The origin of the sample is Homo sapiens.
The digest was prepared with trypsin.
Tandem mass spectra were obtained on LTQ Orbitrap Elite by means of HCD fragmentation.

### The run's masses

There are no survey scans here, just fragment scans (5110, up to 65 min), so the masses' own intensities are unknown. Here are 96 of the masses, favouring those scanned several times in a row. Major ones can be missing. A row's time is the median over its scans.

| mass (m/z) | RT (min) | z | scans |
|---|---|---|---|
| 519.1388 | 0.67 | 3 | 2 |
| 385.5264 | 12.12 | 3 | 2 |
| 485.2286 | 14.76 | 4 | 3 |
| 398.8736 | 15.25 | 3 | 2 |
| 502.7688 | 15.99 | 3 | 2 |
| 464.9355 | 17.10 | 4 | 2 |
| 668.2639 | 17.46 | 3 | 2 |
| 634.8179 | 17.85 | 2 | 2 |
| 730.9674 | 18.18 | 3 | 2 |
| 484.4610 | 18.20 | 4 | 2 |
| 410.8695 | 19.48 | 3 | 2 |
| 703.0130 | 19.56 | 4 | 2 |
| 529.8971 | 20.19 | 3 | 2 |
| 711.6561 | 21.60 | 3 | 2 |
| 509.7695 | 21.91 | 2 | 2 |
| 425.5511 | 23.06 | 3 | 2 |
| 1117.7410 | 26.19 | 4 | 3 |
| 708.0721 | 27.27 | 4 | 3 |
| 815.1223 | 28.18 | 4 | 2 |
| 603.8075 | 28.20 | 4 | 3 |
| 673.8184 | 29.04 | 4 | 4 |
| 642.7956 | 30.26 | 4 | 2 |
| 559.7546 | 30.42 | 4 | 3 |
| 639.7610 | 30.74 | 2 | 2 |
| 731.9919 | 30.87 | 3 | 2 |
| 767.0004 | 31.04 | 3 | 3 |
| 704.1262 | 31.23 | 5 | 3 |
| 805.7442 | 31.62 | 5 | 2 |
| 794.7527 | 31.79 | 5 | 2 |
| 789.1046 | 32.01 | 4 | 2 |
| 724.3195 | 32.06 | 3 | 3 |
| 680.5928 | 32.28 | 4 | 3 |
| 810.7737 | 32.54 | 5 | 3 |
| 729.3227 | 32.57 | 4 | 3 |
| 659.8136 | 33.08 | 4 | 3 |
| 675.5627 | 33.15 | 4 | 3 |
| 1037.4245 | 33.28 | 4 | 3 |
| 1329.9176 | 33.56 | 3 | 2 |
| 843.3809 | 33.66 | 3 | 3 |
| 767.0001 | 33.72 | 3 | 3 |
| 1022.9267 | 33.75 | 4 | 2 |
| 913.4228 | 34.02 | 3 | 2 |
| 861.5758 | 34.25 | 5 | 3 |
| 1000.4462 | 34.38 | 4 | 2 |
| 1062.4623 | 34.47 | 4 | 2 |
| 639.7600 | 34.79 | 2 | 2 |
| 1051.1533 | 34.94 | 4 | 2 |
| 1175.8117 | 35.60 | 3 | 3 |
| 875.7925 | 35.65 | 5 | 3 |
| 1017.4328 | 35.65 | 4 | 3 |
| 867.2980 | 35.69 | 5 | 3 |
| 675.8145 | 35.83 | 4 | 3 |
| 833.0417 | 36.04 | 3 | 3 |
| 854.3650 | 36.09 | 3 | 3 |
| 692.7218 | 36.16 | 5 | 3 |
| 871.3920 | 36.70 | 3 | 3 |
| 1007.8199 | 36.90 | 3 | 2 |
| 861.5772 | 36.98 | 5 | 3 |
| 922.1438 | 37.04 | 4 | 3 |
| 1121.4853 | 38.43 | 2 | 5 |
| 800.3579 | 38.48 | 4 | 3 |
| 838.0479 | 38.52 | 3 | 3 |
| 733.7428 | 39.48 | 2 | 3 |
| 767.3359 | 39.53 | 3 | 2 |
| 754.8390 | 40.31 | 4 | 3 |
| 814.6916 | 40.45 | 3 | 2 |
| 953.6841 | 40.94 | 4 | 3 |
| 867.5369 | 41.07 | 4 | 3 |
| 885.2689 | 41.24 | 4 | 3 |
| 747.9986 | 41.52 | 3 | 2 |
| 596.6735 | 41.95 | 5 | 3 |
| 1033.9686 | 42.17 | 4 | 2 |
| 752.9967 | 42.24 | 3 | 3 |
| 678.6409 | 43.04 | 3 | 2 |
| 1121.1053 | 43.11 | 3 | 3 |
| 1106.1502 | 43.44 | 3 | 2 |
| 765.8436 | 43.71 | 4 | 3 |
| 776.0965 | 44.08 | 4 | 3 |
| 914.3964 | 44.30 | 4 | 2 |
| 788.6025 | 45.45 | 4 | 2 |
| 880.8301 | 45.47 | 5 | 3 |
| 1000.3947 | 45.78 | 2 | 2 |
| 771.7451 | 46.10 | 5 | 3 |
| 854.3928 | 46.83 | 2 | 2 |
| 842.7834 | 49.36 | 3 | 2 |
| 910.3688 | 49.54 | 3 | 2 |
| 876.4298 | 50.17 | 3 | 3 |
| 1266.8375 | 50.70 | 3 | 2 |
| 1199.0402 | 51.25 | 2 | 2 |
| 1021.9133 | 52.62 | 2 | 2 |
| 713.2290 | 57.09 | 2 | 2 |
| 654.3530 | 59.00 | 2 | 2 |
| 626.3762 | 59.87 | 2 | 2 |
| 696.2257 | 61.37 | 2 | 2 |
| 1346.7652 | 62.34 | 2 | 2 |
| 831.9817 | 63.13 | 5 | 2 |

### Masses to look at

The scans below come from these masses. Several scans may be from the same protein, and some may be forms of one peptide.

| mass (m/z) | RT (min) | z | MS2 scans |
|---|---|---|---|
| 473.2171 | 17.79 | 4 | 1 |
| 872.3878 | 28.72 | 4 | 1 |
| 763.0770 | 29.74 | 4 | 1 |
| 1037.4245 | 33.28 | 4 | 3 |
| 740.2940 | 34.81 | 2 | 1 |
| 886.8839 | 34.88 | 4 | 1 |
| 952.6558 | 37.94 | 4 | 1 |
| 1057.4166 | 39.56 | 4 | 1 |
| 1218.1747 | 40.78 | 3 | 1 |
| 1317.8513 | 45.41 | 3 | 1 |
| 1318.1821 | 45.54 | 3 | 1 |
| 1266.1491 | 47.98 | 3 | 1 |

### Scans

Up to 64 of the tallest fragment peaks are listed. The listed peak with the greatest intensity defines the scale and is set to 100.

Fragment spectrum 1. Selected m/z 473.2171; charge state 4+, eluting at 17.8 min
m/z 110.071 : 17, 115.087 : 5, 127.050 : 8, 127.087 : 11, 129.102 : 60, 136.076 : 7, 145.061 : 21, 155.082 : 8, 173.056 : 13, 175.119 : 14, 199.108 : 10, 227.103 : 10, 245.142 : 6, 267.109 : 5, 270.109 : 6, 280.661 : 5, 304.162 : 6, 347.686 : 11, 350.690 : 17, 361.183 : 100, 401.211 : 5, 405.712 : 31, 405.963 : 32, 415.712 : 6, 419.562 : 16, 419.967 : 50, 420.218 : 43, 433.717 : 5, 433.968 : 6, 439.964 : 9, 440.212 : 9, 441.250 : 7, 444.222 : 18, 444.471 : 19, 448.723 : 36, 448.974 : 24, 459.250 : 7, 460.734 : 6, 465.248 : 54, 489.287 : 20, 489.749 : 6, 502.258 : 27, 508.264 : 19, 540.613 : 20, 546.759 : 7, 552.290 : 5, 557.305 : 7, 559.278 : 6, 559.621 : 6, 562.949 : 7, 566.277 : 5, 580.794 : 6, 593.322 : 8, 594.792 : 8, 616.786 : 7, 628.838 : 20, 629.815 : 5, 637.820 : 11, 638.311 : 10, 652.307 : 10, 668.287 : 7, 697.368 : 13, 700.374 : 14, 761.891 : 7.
Fragment assignments: y(1) +R (175.119) | y(2) +E (304.162) | y(3) +G (361.183) | y(4)^2+ +K (245.142) | y(5)^2+ +A (280.661) | b(2) +DG (173.056) | b(3) +P (270.109) | b(10)^2+ (546.759) | y(7)-H3PO4 (700.374) | y(7)-H3PO4^2+ (350.690) | y(11)-H3PO4^2+ (593.322) | y(12)-H3PO4^2+ (628.838) | y(13)-H3PO4^2+ (697.368) | y(14)-H3PO4^2+ (761.891) | b(12)-H3PO4^2+ (616.786) | b(13)-H3PO4^2+ (652.307) | a(2) (145.061) | parent-H3PO4^4+ (448.723) | immonium H (110.071) | parent-H3PO4^4+ M+1 (448.974)
Possible sequences:
* DGPEHATRLN(deam)GT(ph)AKGER (probable)

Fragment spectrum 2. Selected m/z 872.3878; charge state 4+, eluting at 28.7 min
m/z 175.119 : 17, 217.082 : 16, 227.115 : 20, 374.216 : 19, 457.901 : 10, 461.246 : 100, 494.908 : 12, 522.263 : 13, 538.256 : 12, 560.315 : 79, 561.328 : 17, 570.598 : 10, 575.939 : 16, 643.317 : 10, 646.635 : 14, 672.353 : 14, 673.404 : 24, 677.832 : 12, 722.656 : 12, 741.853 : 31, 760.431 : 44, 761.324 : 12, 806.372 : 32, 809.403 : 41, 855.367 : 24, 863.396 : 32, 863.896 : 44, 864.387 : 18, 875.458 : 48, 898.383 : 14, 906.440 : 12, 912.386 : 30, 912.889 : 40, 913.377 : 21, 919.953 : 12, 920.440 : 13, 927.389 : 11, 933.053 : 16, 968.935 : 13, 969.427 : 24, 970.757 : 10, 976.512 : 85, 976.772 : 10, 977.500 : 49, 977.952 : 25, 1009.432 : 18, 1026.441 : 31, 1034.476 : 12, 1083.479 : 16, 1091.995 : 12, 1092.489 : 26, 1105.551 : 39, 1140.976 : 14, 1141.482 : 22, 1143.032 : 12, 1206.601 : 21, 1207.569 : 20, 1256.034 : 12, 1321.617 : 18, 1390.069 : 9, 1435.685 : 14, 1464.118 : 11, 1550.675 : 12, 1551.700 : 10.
Fragment assignments: y(1) +R (175.119) | y(3) +AQ (374.216) | y(4) +S (461.246) | y(5) +V (560.315) | y(6) +L (673.404) | y(7) +S (760.431) | y(8) +D (875.458) | y(9) +T (976.512) | y(10) +E (1105.551) | y(11) +T (1206.601) | y(12) +D (1321.617) | y(13) +N (1435.685) | y(14) +D (1550.675) | b(6) (672.353) | b(7) +H (809.403) | b(9)^2+ +PH (522.263) | b(13)^2+ (643.317) | b(16)^2+ +S(ph)QE (855.367) | b(17)^2+ +N (912.386) | b(18)^2+ +L (968.935) | b(19)^2+ +D (1026.441) | b(20)^2+ +N (1083.479) | b(20)^3+ (722.656) | b(21)^2+ +D (1140.976) | b(23)^2+ +TE (1256.034) | b(27)^2+ (1464.118) | b(28)^3+ +V (1009.432) | b(2)-NH3 (227.115) | b(14)-H3PO4^2+ (677.832) | b(15)-H3PO4^2+ (741.853) | b(16)-H3PO4^2+ (806.372) | b(17)-H3PO4^2+ (863.396) | b(18)-H3PO4^2+ (919.953) | b(20)-H3PO4^2+ (1034.476) | b(21)-H3PO4^2+ (1091.995) | int. DT (217.082) | b(17)-H3PO4^2+ M+1 (863.896) | b(17)^2+ M+1 (912.889) | b(21)-H3PO4^2+ M+1 (1092.489) | b(21)^2+ M+1 (1141.482)
Possible sequences:
* SRPPSFHPHAGGGS(ph)QENLDNDTETDSLVSAQR (secure)

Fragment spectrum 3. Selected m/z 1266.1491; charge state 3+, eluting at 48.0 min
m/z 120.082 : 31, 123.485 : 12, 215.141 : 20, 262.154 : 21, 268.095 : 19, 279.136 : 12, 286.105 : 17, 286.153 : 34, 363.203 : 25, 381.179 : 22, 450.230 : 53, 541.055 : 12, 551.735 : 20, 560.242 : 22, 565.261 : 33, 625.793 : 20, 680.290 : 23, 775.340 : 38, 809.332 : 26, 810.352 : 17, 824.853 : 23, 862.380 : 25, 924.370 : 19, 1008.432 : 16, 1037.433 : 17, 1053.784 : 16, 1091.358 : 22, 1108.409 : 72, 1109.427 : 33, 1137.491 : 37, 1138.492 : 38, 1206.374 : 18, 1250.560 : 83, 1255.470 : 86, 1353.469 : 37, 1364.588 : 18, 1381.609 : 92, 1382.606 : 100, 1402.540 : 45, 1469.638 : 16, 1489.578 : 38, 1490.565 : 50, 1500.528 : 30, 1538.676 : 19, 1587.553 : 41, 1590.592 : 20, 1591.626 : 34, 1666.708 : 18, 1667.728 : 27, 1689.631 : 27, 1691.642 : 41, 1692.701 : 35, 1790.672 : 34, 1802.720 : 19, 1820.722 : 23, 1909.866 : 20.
Fragment assignments: y(2) +SR (262.154) | y(3) +T (363.203) | y(4) +S (450.230) | y(5) +D (565.261) | y(6) +D (680.290) | y(7) +E (809.332) | y(8) +D (924.370) | y(9) +S(ph) (1091.358) | y(10) +D (1206.374) | y(11) +F (1353.469) | y(12) +F (1500.528) | y(13) +S (1587.553) | b(2) +RE (286.153) | b(7) (775.340) | b(8) +S (862.380) | b(11) +SST (1137.491) | b(12) +L (1250.560) | b(12)^2+ (625.793) | b(13) +M (1381.609) | y(10)-H3PO4 (1108.409) | y(11)-H3PO4 (1255.470) | y(12)-H3PO4 (1402.540) | y(13)-H3PO4 (1489.578) | y(16)-H3PO4 (1820.722) | b(11)-H2O^2+ (560.242) | b(13)-NH3 (1364.588) | b(16)-H3PO4 (1666.708) | int. TL (215.141) | immonium F (120.082) | b(11) M+1 (1138.492) | b(13) M+1 (1382.606)
Possible sequences:
* REPGGYDSSSTLMSS(ph)ELETTSFFDS(ph)DEDDSTSR with an M+1 precursor (favoured)
* REPGGYDSSSTLMS(ph)SELETTSFFDS(ph)DEDDSTSR with an M+1 precursor (outside chance)
Positional isomers that this scan does not fully resolve.

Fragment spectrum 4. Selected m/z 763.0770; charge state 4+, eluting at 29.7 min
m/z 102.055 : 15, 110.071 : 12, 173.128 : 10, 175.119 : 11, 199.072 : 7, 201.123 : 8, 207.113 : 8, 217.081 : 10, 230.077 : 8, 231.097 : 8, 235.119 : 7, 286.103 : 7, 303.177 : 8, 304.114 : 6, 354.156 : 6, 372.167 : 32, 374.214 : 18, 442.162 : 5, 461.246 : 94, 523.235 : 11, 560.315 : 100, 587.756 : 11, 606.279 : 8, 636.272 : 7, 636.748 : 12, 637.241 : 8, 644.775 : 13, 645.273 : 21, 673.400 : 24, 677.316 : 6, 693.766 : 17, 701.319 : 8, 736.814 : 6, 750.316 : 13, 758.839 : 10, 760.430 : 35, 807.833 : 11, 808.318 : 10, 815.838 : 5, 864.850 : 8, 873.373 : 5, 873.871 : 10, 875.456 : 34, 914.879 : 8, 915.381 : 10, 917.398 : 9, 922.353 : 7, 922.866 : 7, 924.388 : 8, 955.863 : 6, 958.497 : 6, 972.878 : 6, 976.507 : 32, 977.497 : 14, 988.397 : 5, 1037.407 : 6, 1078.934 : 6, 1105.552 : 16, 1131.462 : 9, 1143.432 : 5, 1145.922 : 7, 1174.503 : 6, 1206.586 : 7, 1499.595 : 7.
Against scan 2, this peptide measures about 437.24 Da lighter. Recurring here: scan 2's y(4), y(5), y(6), y(7), y(8), y(9), y(10) and y(11). Moved by the same mass, divided by the ion's charge: that scan's b(7) to 372.167 (b(3) here), b(16)^2+ to 636.748 (b(12)^2+ here), b(17)^2+ to 693.766 (b(13)^2+ here), b(18)^2+ to 750.316 (b(14)^2+ here), b(20)^2+ to 864.850 (b(16)^2+ here).
Fragment assignments: y(1) +R (175.119) | y(2) +Q (303.177) | y(3) +A (374.214) | y(4) +S (461.246) | y(5) +V (560.315) | y(6) +L (673.400) | y(7) +S (760.430) | y(8) +D (875.456) | y(9) +T (976.507) | y(10) +E (1105.552) | y(11) +T (1206.586) | b(3) +SFH (372.167) | b(5) +PH (606.279) | b(6) +A (677.316) | b(11) (1143.432) | b(12)^2+ +E (636.748) | b(13)^2+ +N (693.766) | b(14) +L (1499.595) | b(14)^2+ (750.316) | b(16)^2+ +DN (864.850) | b(17)^2+ +D (922.353) | b(18)^2+ +T (972.878) | b(19)^2+ +E (1037.407) | y(9)-H2O (958.497) | b(3)-H2O (354.156) | b(10)-H3PO4 (917.398) | b(11)-H3PO4^2+ (523.235) | b(12)-H3PO4 (1174.503) | b(12)-H3PO4^2+ (587.756) | b(13)-H3PO4^2+ (644.775) | b(14)-H3PO4^2+ (701.319) | b(15)-H3PO4^2+ (758.839) | b(17)-H3PO4^2+ (873.373) | a(2) (207.113) | int. SL-CO (173.128) | int. DT-H2O (199.072) | int. SL (201.123) | int. DT (217.081) | int. DN (230.077) | int. TE (231.097) | int. HP (235.119) | int. TDS-H2O (286.103) | int. TDS (304.114) | immonium E (102.055) | immonium H (110.071) | b(17)-H3PO4^2+ M+1 (873.871)
Possible sequences:
* SFHPHAGGGS(ph)QENLDNDTETDSLVSAQR (secure)

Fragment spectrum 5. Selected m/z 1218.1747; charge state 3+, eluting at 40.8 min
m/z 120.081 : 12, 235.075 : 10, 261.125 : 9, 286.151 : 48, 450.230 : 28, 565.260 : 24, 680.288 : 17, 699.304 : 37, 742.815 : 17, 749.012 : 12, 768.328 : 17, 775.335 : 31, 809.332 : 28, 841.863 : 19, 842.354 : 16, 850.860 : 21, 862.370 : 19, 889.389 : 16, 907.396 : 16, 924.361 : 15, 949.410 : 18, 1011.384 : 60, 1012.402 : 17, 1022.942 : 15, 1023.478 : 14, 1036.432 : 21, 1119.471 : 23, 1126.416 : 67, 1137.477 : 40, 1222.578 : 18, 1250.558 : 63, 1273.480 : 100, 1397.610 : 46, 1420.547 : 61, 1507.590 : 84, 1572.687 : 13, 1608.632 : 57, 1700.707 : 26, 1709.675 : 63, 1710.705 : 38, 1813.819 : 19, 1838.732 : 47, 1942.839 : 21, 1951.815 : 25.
Fragment assignments: y(4) (450.230) | y(5) +D (565.260) | y(6) +D (680.288) | y(7) +E (809.332) | y(8) +D (924.361) | y(9) +S (1011.384) | y(10) +D (1126.416) | y(11) +F (1273.480) | y(12) +F (1420.547) | y(13) +S (1507.590) | y(14) +T (1608.632) | y(15) +T (1709.675) | y(16) +E (1838.732) | y(17) +L (1951.815) | b(2) +RE (286.151) | b(7) (775.335) | b(8) +S (862.370) | b(9) +S (949.410) | b(10) +S (1036.432) | b(11) +T (1137.477) | b(12) +L (1250.558) | b(13) +M(ox) (1397.610) | b(13)^2+ (699.304) | b(14)^2+ +S (742.815) | b(16) +SE (1700.707) | b(16)^2+ (850.860) | b(17) +L (1813.819) | b(17)^2+ (907.396) | b(18) +E (1942.839) | b(11)-H2O (1119.471) | b(16)-H2O^2+ (841.863) | b(16)-NH3^2+ (842.354) | a(12) (1222.578) | int. M(ox)S (235.075) | int. LM(ox) (261.125) | immonium F (120.081)
Possible sequences:
* REPGGYDSSSTLM(ox)SSELETTSFFDSDEDDSTSR with an M+1 precursor (secure)

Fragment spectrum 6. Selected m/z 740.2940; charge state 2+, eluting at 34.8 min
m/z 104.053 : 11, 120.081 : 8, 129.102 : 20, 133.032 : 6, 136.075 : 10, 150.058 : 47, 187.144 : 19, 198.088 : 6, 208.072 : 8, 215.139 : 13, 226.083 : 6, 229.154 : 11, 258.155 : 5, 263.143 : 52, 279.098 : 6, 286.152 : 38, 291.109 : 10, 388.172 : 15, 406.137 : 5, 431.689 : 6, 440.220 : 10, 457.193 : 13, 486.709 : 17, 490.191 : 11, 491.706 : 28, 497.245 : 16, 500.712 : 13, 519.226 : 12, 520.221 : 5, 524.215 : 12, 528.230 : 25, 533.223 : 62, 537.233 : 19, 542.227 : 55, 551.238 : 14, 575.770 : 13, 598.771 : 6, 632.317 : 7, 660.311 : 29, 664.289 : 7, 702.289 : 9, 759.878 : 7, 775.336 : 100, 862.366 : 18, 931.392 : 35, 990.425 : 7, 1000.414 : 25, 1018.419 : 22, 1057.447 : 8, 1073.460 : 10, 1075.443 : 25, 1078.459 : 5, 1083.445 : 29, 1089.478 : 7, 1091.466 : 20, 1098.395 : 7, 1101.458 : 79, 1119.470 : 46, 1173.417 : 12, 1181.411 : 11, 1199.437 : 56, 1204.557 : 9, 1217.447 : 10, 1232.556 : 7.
Fragment assignments: y(1) +M (150.058) | y(2) +L (263.143) | b(2) +RE (286.152) | b(5) +PGG (497.245) | b(6) +Y (660.311) | b(7) +D (775.336) | b(7)^2+ (388.172) | b(8) +S (862.366) | b(8)^2+ (431.689) | b(11) +S(ph)ST (1217.447) | b(9)-H3PO4 (931.392) | b(10)-H3PO4 (1018.419) | b(10)-H2O (1098.395) | b(11)-H3PO4 (1119.470) | b(11)-H2O (1199.437) | b(12)-H3PO4 (1232.556) | a(2) (258.155) | a(6) (632.317) | int. TL-CO (187.144) | int. TL (215.139) | int. YD (279.098) | int. PGGYD (490.191) | immonium M (104.053) | immonium Y (136.075)
Possible sequences:
* REPGGYDSS(ph)STLM (probable)

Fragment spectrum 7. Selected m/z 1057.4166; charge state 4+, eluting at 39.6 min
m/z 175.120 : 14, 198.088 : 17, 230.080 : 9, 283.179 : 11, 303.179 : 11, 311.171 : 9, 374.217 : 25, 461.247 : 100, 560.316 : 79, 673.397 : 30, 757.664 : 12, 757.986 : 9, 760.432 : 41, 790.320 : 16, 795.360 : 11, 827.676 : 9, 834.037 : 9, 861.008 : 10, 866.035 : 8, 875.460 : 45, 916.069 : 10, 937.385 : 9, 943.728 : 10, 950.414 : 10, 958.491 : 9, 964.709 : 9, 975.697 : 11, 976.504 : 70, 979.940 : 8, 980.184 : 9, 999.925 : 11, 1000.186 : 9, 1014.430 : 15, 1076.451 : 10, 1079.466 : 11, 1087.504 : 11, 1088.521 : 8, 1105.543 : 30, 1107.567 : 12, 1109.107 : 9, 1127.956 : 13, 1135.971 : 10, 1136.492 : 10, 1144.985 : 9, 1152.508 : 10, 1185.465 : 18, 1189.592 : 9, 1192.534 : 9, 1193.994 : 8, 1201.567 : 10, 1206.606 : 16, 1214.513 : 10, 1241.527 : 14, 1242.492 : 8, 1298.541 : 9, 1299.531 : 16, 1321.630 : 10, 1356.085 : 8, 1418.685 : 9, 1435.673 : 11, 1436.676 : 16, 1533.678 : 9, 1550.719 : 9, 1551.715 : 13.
Against scan 2, this peptide measures about 740.12 Da heavier. Shared peaks include that scan's y(6), y(7), y(8), y(9), y(10), y(11), y(12) and y(13).
Fragment assignments: y(1) +R (175.120) | y(2) +Q (303.179) | y(3) +A (374.217) | y(4) +S (461.247) | y(5) +V (560.316) | y(6) +L (673.397) | y(7) +S (760.432) | y(8) +D (875.460) | y(9) +T (976.504) | y(10) +E (1105.543) | y(11) +T (1206.606) | y(12) +D (1321.630) | y(13) +N (1435.673) | y(14) +D (1550.719) | y(9)-H2O (958.491) | y(10)-NH3 (1088.521) | y(14)-NH3 (1533.678) | b(3)-H3PO4 (198.088) | b(4)-H3PO4 (311.171) | int. DN (230.080) | y(13) M+1 (1436.676) | y(14) M+1 (1551.715)
Possible sequences:
* T(ph)GGIGDS(ph)RPPS(ph)FHPHAGGGS(ph)QENLDNDTETDSLVSAQR (favoured)

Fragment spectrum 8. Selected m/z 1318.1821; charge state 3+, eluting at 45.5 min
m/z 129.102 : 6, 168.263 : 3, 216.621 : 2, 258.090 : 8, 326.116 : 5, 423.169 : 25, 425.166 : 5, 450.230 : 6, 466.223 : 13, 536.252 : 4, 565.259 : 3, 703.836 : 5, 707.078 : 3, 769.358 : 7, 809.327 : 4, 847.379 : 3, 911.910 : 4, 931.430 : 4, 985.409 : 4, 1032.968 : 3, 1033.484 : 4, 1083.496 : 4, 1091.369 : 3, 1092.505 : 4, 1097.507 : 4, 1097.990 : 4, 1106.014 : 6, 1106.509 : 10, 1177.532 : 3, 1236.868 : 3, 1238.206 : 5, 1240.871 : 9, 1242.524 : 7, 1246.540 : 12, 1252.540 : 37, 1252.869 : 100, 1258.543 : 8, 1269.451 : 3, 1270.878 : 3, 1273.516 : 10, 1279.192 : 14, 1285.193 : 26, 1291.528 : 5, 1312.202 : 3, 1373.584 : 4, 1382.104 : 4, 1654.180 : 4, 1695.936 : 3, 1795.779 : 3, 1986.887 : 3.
Fragment assignments: y(4) (450.230) | y(5) +D (565.259) | y(7) +ED (809.327) | b(8) (931.430) | b(8)^2+ (466.223) | b(13)^2+ (703.836) | b(14)^2+ +M (769.358) | b(24)^2+ (1373.584) | b(16)-H3PO4^2+ (847.379) | b(17)-H3PO4^2+ (911.910) | b(19)-H3PO4^2+ (1032.968) | b(20)-H3PO4^2+ (1083.496) | b(22)-H3PO4^2+ (1177.532) | b(25)-H3PO4^2+ (1382.104) | parent-H3PO4^3+ (1285.193)
Possible sequences:
* RREPGGYDSSSTLMSS(ph)ELETTSFFDS(ph)DEDDSTSR with an M+1 precursor (uncertain)
* RREPGGYDSSSTLMS(ph)SELETTSFFDS(ph)DEDDSTSR with an M+1 precursor (outside chance)
Positional isomers that this scan does not fully resolve.

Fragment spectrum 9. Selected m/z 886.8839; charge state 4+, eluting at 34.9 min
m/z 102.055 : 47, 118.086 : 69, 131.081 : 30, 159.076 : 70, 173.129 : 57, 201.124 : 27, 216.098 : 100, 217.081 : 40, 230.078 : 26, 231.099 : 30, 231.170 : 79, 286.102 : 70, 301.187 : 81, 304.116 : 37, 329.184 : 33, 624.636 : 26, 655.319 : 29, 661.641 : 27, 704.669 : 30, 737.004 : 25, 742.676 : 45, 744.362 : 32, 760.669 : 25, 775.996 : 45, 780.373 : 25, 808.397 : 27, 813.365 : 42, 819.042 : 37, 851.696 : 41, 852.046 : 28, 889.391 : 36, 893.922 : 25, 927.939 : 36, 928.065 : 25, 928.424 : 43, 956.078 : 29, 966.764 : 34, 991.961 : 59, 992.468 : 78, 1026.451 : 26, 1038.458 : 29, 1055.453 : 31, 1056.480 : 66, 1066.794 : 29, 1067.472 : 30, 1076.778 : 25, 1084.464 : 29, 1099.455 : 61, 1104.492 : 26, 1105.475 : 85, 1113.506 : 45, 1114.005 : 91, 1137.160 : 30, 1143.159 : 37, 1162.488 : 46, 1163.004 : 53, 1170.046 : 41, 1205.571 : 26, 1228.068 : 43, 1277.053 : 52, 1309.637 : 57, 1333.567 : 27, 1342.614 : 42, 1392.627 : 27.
Fragment assignments: y(1) +V (118.086) | y(2) +L (231.170) | b(2) +TG (159.076) | b(3) +G (216.098) | b(4) +I (329.184) | b(8) (744.362) | b(13) (1309.637) | b(13)^2+ (655.319) | b(22)^2+ (1105.475) | b(23)^2+ +N (1162.488) | b(26)^2+ +LDN (1333.567) | b(26)^3+ (889.391) | b(33)^3+ (1143.159) | b(20)-H3PO4^2+ (927.939) | b(21)-H3PO4^2+ (991.961) | b(22)-H3PO4^2+ (1056.480) | b(23)-H3PO4^2+ (1113.506) | b(24)-H3PO4^2+ (1170.046) | b(28)-H3PO4^2+ (1392.627) | a(2) (131.081) | a(4) (301.187) | int. TDS-H2O (286.102) | int. TDS (304.116) | immonium E (102.055) | b(21)-H3PO4^2+ M+1 (992.468) | b(23)-H3PO4^2+ M+1 (1114.005)
Possible sequences:
* TGGIGDSRPPSFHPHAGGGS(ph)QENLDNDTETDSLV (probable)

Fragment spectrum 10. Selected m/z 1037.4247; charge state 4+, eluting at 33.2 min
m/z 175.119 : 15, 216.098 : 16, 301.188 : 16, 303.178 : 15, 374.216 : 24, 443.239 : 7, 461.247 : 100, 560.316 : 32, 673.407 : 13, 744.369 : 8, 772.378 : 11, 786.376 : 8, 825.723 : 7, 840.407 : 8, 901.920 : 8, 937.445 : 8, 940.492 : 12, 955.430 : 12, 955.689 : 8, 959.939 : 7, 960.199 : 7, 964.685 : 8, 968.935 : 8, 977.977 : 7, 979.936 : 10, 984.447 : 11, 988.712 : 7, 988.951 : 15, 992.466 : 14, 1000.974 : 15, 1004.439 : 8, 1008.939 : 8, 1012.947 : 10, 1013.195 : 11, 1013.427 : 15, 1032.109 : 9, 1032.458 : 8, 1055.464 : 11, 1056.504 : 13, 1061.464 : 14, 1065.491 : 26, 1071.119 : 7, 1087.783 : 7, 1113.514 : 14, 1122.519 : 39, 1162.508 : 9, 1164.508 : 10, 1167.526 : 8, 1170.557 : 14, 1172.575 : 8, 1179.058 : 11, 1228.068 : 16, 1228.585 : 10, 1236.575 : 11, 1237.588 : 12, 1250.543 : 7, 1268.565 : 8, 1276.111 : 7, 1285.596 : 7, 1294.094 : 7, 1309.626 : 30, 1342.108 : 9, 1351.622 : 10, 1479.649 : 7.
Relative to scan 9, this peptide measures about 602.16 Da heavier. Shared peaks include that scan's b(3), b(8) and b(13).
Fragment assignments: y(1) +R (175.119) | y(2) +Q (303.178) | y(3) +A (374.216) | y(4) +S (461.247) | y(5) +V (560.316) | y(6) +L (673.407) | y(7) +S(ph) (840.407) | y(8) +D (955.430) | b(3) +TGG (216.098) | b(8) (744.369) | b(12) (1172.575) | b(13) +H (1309.626) | b(15)^2+ +PH (772.378) | b(21)^2+ (1000.974) | b(22)^2+ +E (1065.491) | b(23)^2+ +N (1122.519) | b(24)^2+ +L (1179.058) | b(24)^3+ (786.376) | b(25)^2+ +D (1236.575) | b(29)^3+ (1004.439) | y(4)-H2O (443.239) | y(10)-H3PO4 (1167.526) | b(21)-NH3^2+ (992.466) | b(22)-H2O^2+ (1056.504) | b(23)-H2O^2+ (1113.514) | b(24)-NH3^2+ (1170.557) | b(25)-NH3^2+ (1228.068) | b(27)-H2O^2+ (1342.108) | parent-H3PO4^4+ (1012.947) | parent-H3PO4^4+ M+1 (1013.195)
Possible sequences:
* TGGIGDSRPPSFHPHAGGGSQENLDNDT(ph)ET(ph)DS(ph)LVSAQR (favoured)
* TGGIGDSRPPSFHPHAGGGS(ph)QENLDNDTET(ph)DS(ph)LVSAQR (outside chance)
Positional isomers that this scan does not fully resolve.

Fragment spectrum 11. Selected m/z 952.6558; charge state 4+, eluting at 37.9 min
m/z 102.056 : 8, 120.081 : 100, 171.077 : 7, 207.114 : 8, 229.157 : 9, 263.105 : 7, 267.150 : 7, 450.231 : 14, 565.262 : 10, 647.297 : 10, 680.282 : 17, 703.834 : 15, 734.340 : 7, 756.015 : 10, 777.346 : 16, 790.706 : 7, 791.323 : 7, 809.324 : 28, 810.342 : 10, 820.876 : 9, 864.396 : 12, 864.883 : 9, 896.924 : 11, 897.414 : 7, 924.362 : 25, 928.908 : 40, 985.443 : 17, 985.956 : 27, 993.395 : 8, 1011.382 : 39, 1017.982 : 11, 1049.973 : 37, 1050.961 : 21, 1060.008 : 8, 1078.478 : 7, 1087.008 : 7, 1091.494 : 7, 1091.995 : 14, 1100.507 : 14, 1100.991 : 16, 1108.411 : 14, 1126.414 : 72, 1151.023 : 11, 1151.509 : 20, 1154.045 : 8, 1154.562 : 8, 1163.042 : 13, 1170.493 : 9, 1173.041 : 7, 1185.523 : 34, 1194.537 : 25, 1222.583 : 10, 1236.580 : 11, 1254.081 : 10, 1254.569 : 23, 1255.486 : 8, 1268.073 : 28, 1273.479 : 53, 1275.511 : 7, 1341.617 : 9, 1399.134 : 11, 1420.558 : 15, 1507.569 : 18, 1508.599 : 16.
Fragment assignments: y(4) (450.231) | y(5) +D (565.262) | y(6) +D (680.282) | y(7) +E (809.324) | y(8) +D (924.362) | y(9) +S (1011.382) | y(10) +D (1126.414) | y(11) +F (1273.479) | y(12) +F (1420.558) | y(13) +S (1507.569) | b(12)^2+ (647.297) | b(13)^2+ +L (703.834) | b(14)^2+ +M(ox) (777.346) | b(15)^2+ +S (820.876) | b(16)^2+ +S (864.396) | b(17)^2+ +E (928.908) | b(18)^2+ +L (985.443) | b(19)^2+ +E (1049.973) | b(20)^2+ +T (1100.507) | b(21)^2+ +T (1151.023) | b(22)^2+ +S (1194.537) | b(23)^2+ +F (1268.073) | b(24)^2+ +F (1341.617) | b(25)^2+ +D (1399.134) | y(7)-H2O (791.323) | y(9)-H2O (993.395) | y(10)-H2O (1108.411) | y(11)-H2O (1255.486) | b(20)-H2O^2+ (1091.494) | b(20)-NH3^2+ (1091.995) | b(22)-H2O^2+ (1185.523) | int. FD (263.105) | immonium E (102.056) | immonium F (120.081)
Possible sequences:
* RREPGGYDSSSTLM(ox)SSELETTSFFDSDEDDSTSR (secure)

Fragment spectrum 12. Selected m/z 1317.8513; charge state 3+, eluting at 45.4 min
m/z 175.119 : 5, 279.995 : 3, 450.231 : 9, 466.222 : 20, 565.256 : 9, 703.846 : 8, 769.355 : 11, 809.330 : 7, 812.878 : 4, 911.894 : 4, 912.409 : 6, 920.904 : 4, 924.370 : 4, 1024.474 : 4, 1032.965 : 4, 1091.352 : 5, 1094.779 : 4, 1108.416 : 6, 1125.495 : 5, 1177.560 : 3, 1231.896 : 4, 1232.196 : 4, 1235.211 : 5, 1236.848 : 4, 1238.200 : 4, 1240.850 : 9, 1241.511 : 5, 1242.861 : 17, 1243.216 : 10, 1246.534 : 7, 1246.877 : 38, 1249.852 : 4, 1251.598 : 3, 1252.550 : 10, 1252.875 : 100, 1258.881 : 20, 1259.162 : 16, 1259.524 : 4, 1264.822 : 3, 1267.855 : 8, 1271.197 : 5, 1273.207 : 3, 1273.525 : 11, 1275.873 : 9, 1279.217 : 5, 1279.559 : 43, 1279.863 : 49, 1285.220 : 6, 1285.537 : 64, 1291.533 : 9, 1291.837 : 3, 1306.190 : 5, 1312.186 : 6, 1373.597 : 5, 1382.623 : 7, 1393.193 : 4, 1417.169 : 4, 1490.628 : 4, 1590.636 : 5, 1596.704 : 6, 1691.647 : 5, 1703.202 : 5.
Relative to scan 11, the neutral mass is about 143.94 Da heavier. The peaks in common include scan 11's b(13)^2+, y(4), y(5), y(7) and y(8).
Fragment assignments: y(1) +R (175.119) | y(4) +STS (450.231) | y(5) +D (565.256) | y(7) +ED (809.330) | y(8) +D (924.370) | y(9) +S(ph) (1091.352) | b(8)^2+ (466.222) | b(13)^2+ (703.846) | b(14)^2+ +M (769.355) | b(15)^2+ +S (812.878) | b(24)^2+ (1373.597) | y(10)-H3PO4 (1108.416) | y(14)-H3PO4 (1590.636) | y(15)-H3PO4 (1691.647) | b(17)-H3PO4^2+ (911.894) | b(19)-H3PO4^2+ (1032.965) | b(23)-NH3^2+ (1291.533) | parent-NH3^3+ (1312.186)
Possible sequences:
* RREPGGYDSSSTLMSS(ph)ELETTSFFDS(ph)DEDDSTSR (uncertain)
* RREPGGYDSSSTLMS(ph)SELETTSFFDS(ph)DEDDSTSR (outside chance)
* RREPGGYDSSSTLMSSELET(ph)TSFFDS(ph)DEDDSTSR (outside chance)
Positional isomers that this scan does not fully resolve.

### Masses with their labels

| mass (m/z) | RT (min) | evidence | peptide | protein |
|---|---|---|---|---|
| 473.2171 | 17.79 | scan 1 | DGPEHATRLN(deam)GT(ph)AKGER | DVL3 |
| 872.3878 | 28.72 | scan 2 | SRPPSFHPHAGGGS(ph)QENLDNDTETDSLVSAQR | DVL3 |
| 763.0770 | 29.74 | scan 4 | SFHPHAGGGS(ph)QENLDNDTETDSLVSAQR | DVL3 |
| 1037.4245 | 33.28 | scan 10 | TGGIGDSRPPSFHPHAGGGSQENLDNDT(ph)ET(ph)DS(ph)LVSAQR (uncertain) | DVL3, if the peptide is right |
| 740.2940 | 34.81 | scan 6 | REPGGYDSS(ph)STLM | DVL3 |
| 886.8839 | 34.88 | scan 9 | TGGIGDSRPPSFHPHAGGGS(ph)QENLDNDTETDSLV | DVL3 |
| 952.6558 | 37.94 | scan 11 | RREPGGYDSSSTLM(ox)SSELETTSFFDSDEDDSTSR | DVL3 |
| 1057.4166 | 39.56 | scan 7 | T(ph)GGIGDS(ph)RPPS(ph)FHPHAGGGS(ph)QENLDNDTETDSLVSAQR (uncertain) | DVL3, if the peptide is right |
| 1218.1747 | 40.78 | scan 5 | REPGGYDSSSTLM(ox)SSELETTSFFDSDEDDSTSR with an M+1 precursor | DVL3 |
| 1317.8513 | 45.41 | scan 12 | RREPGGYDSSSTLMSS(ph)ELETTSFFDS(ph)DEDDSTSR (uncertain) | DVL3, if the peptide is right |
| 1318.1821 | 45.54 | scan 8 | RREPGGYDSSSTLMSS(ph)ELETTSFFDS(ph)DEDDSTSR with an M+1 precursor (site uncertain) | DVL3 |
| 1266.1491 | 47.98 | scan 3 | REPGGYDSSSTLMSS(ph)ELETTSFFDS(ph)DEDDSTSR with an M+1 precursor (site uncertain) | DVL3 |

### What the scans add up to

- Scans 1, 2, 3, 4, 5, 6, 8, 9 and 11: 7 peptides of Segment polarity protein dishevelled homolog DVL-3 (DVL3, Q92997). These scans cover residues 106-143 and 150-200 of its 716 residues. Scans 7, 10 and 12 may belong here too.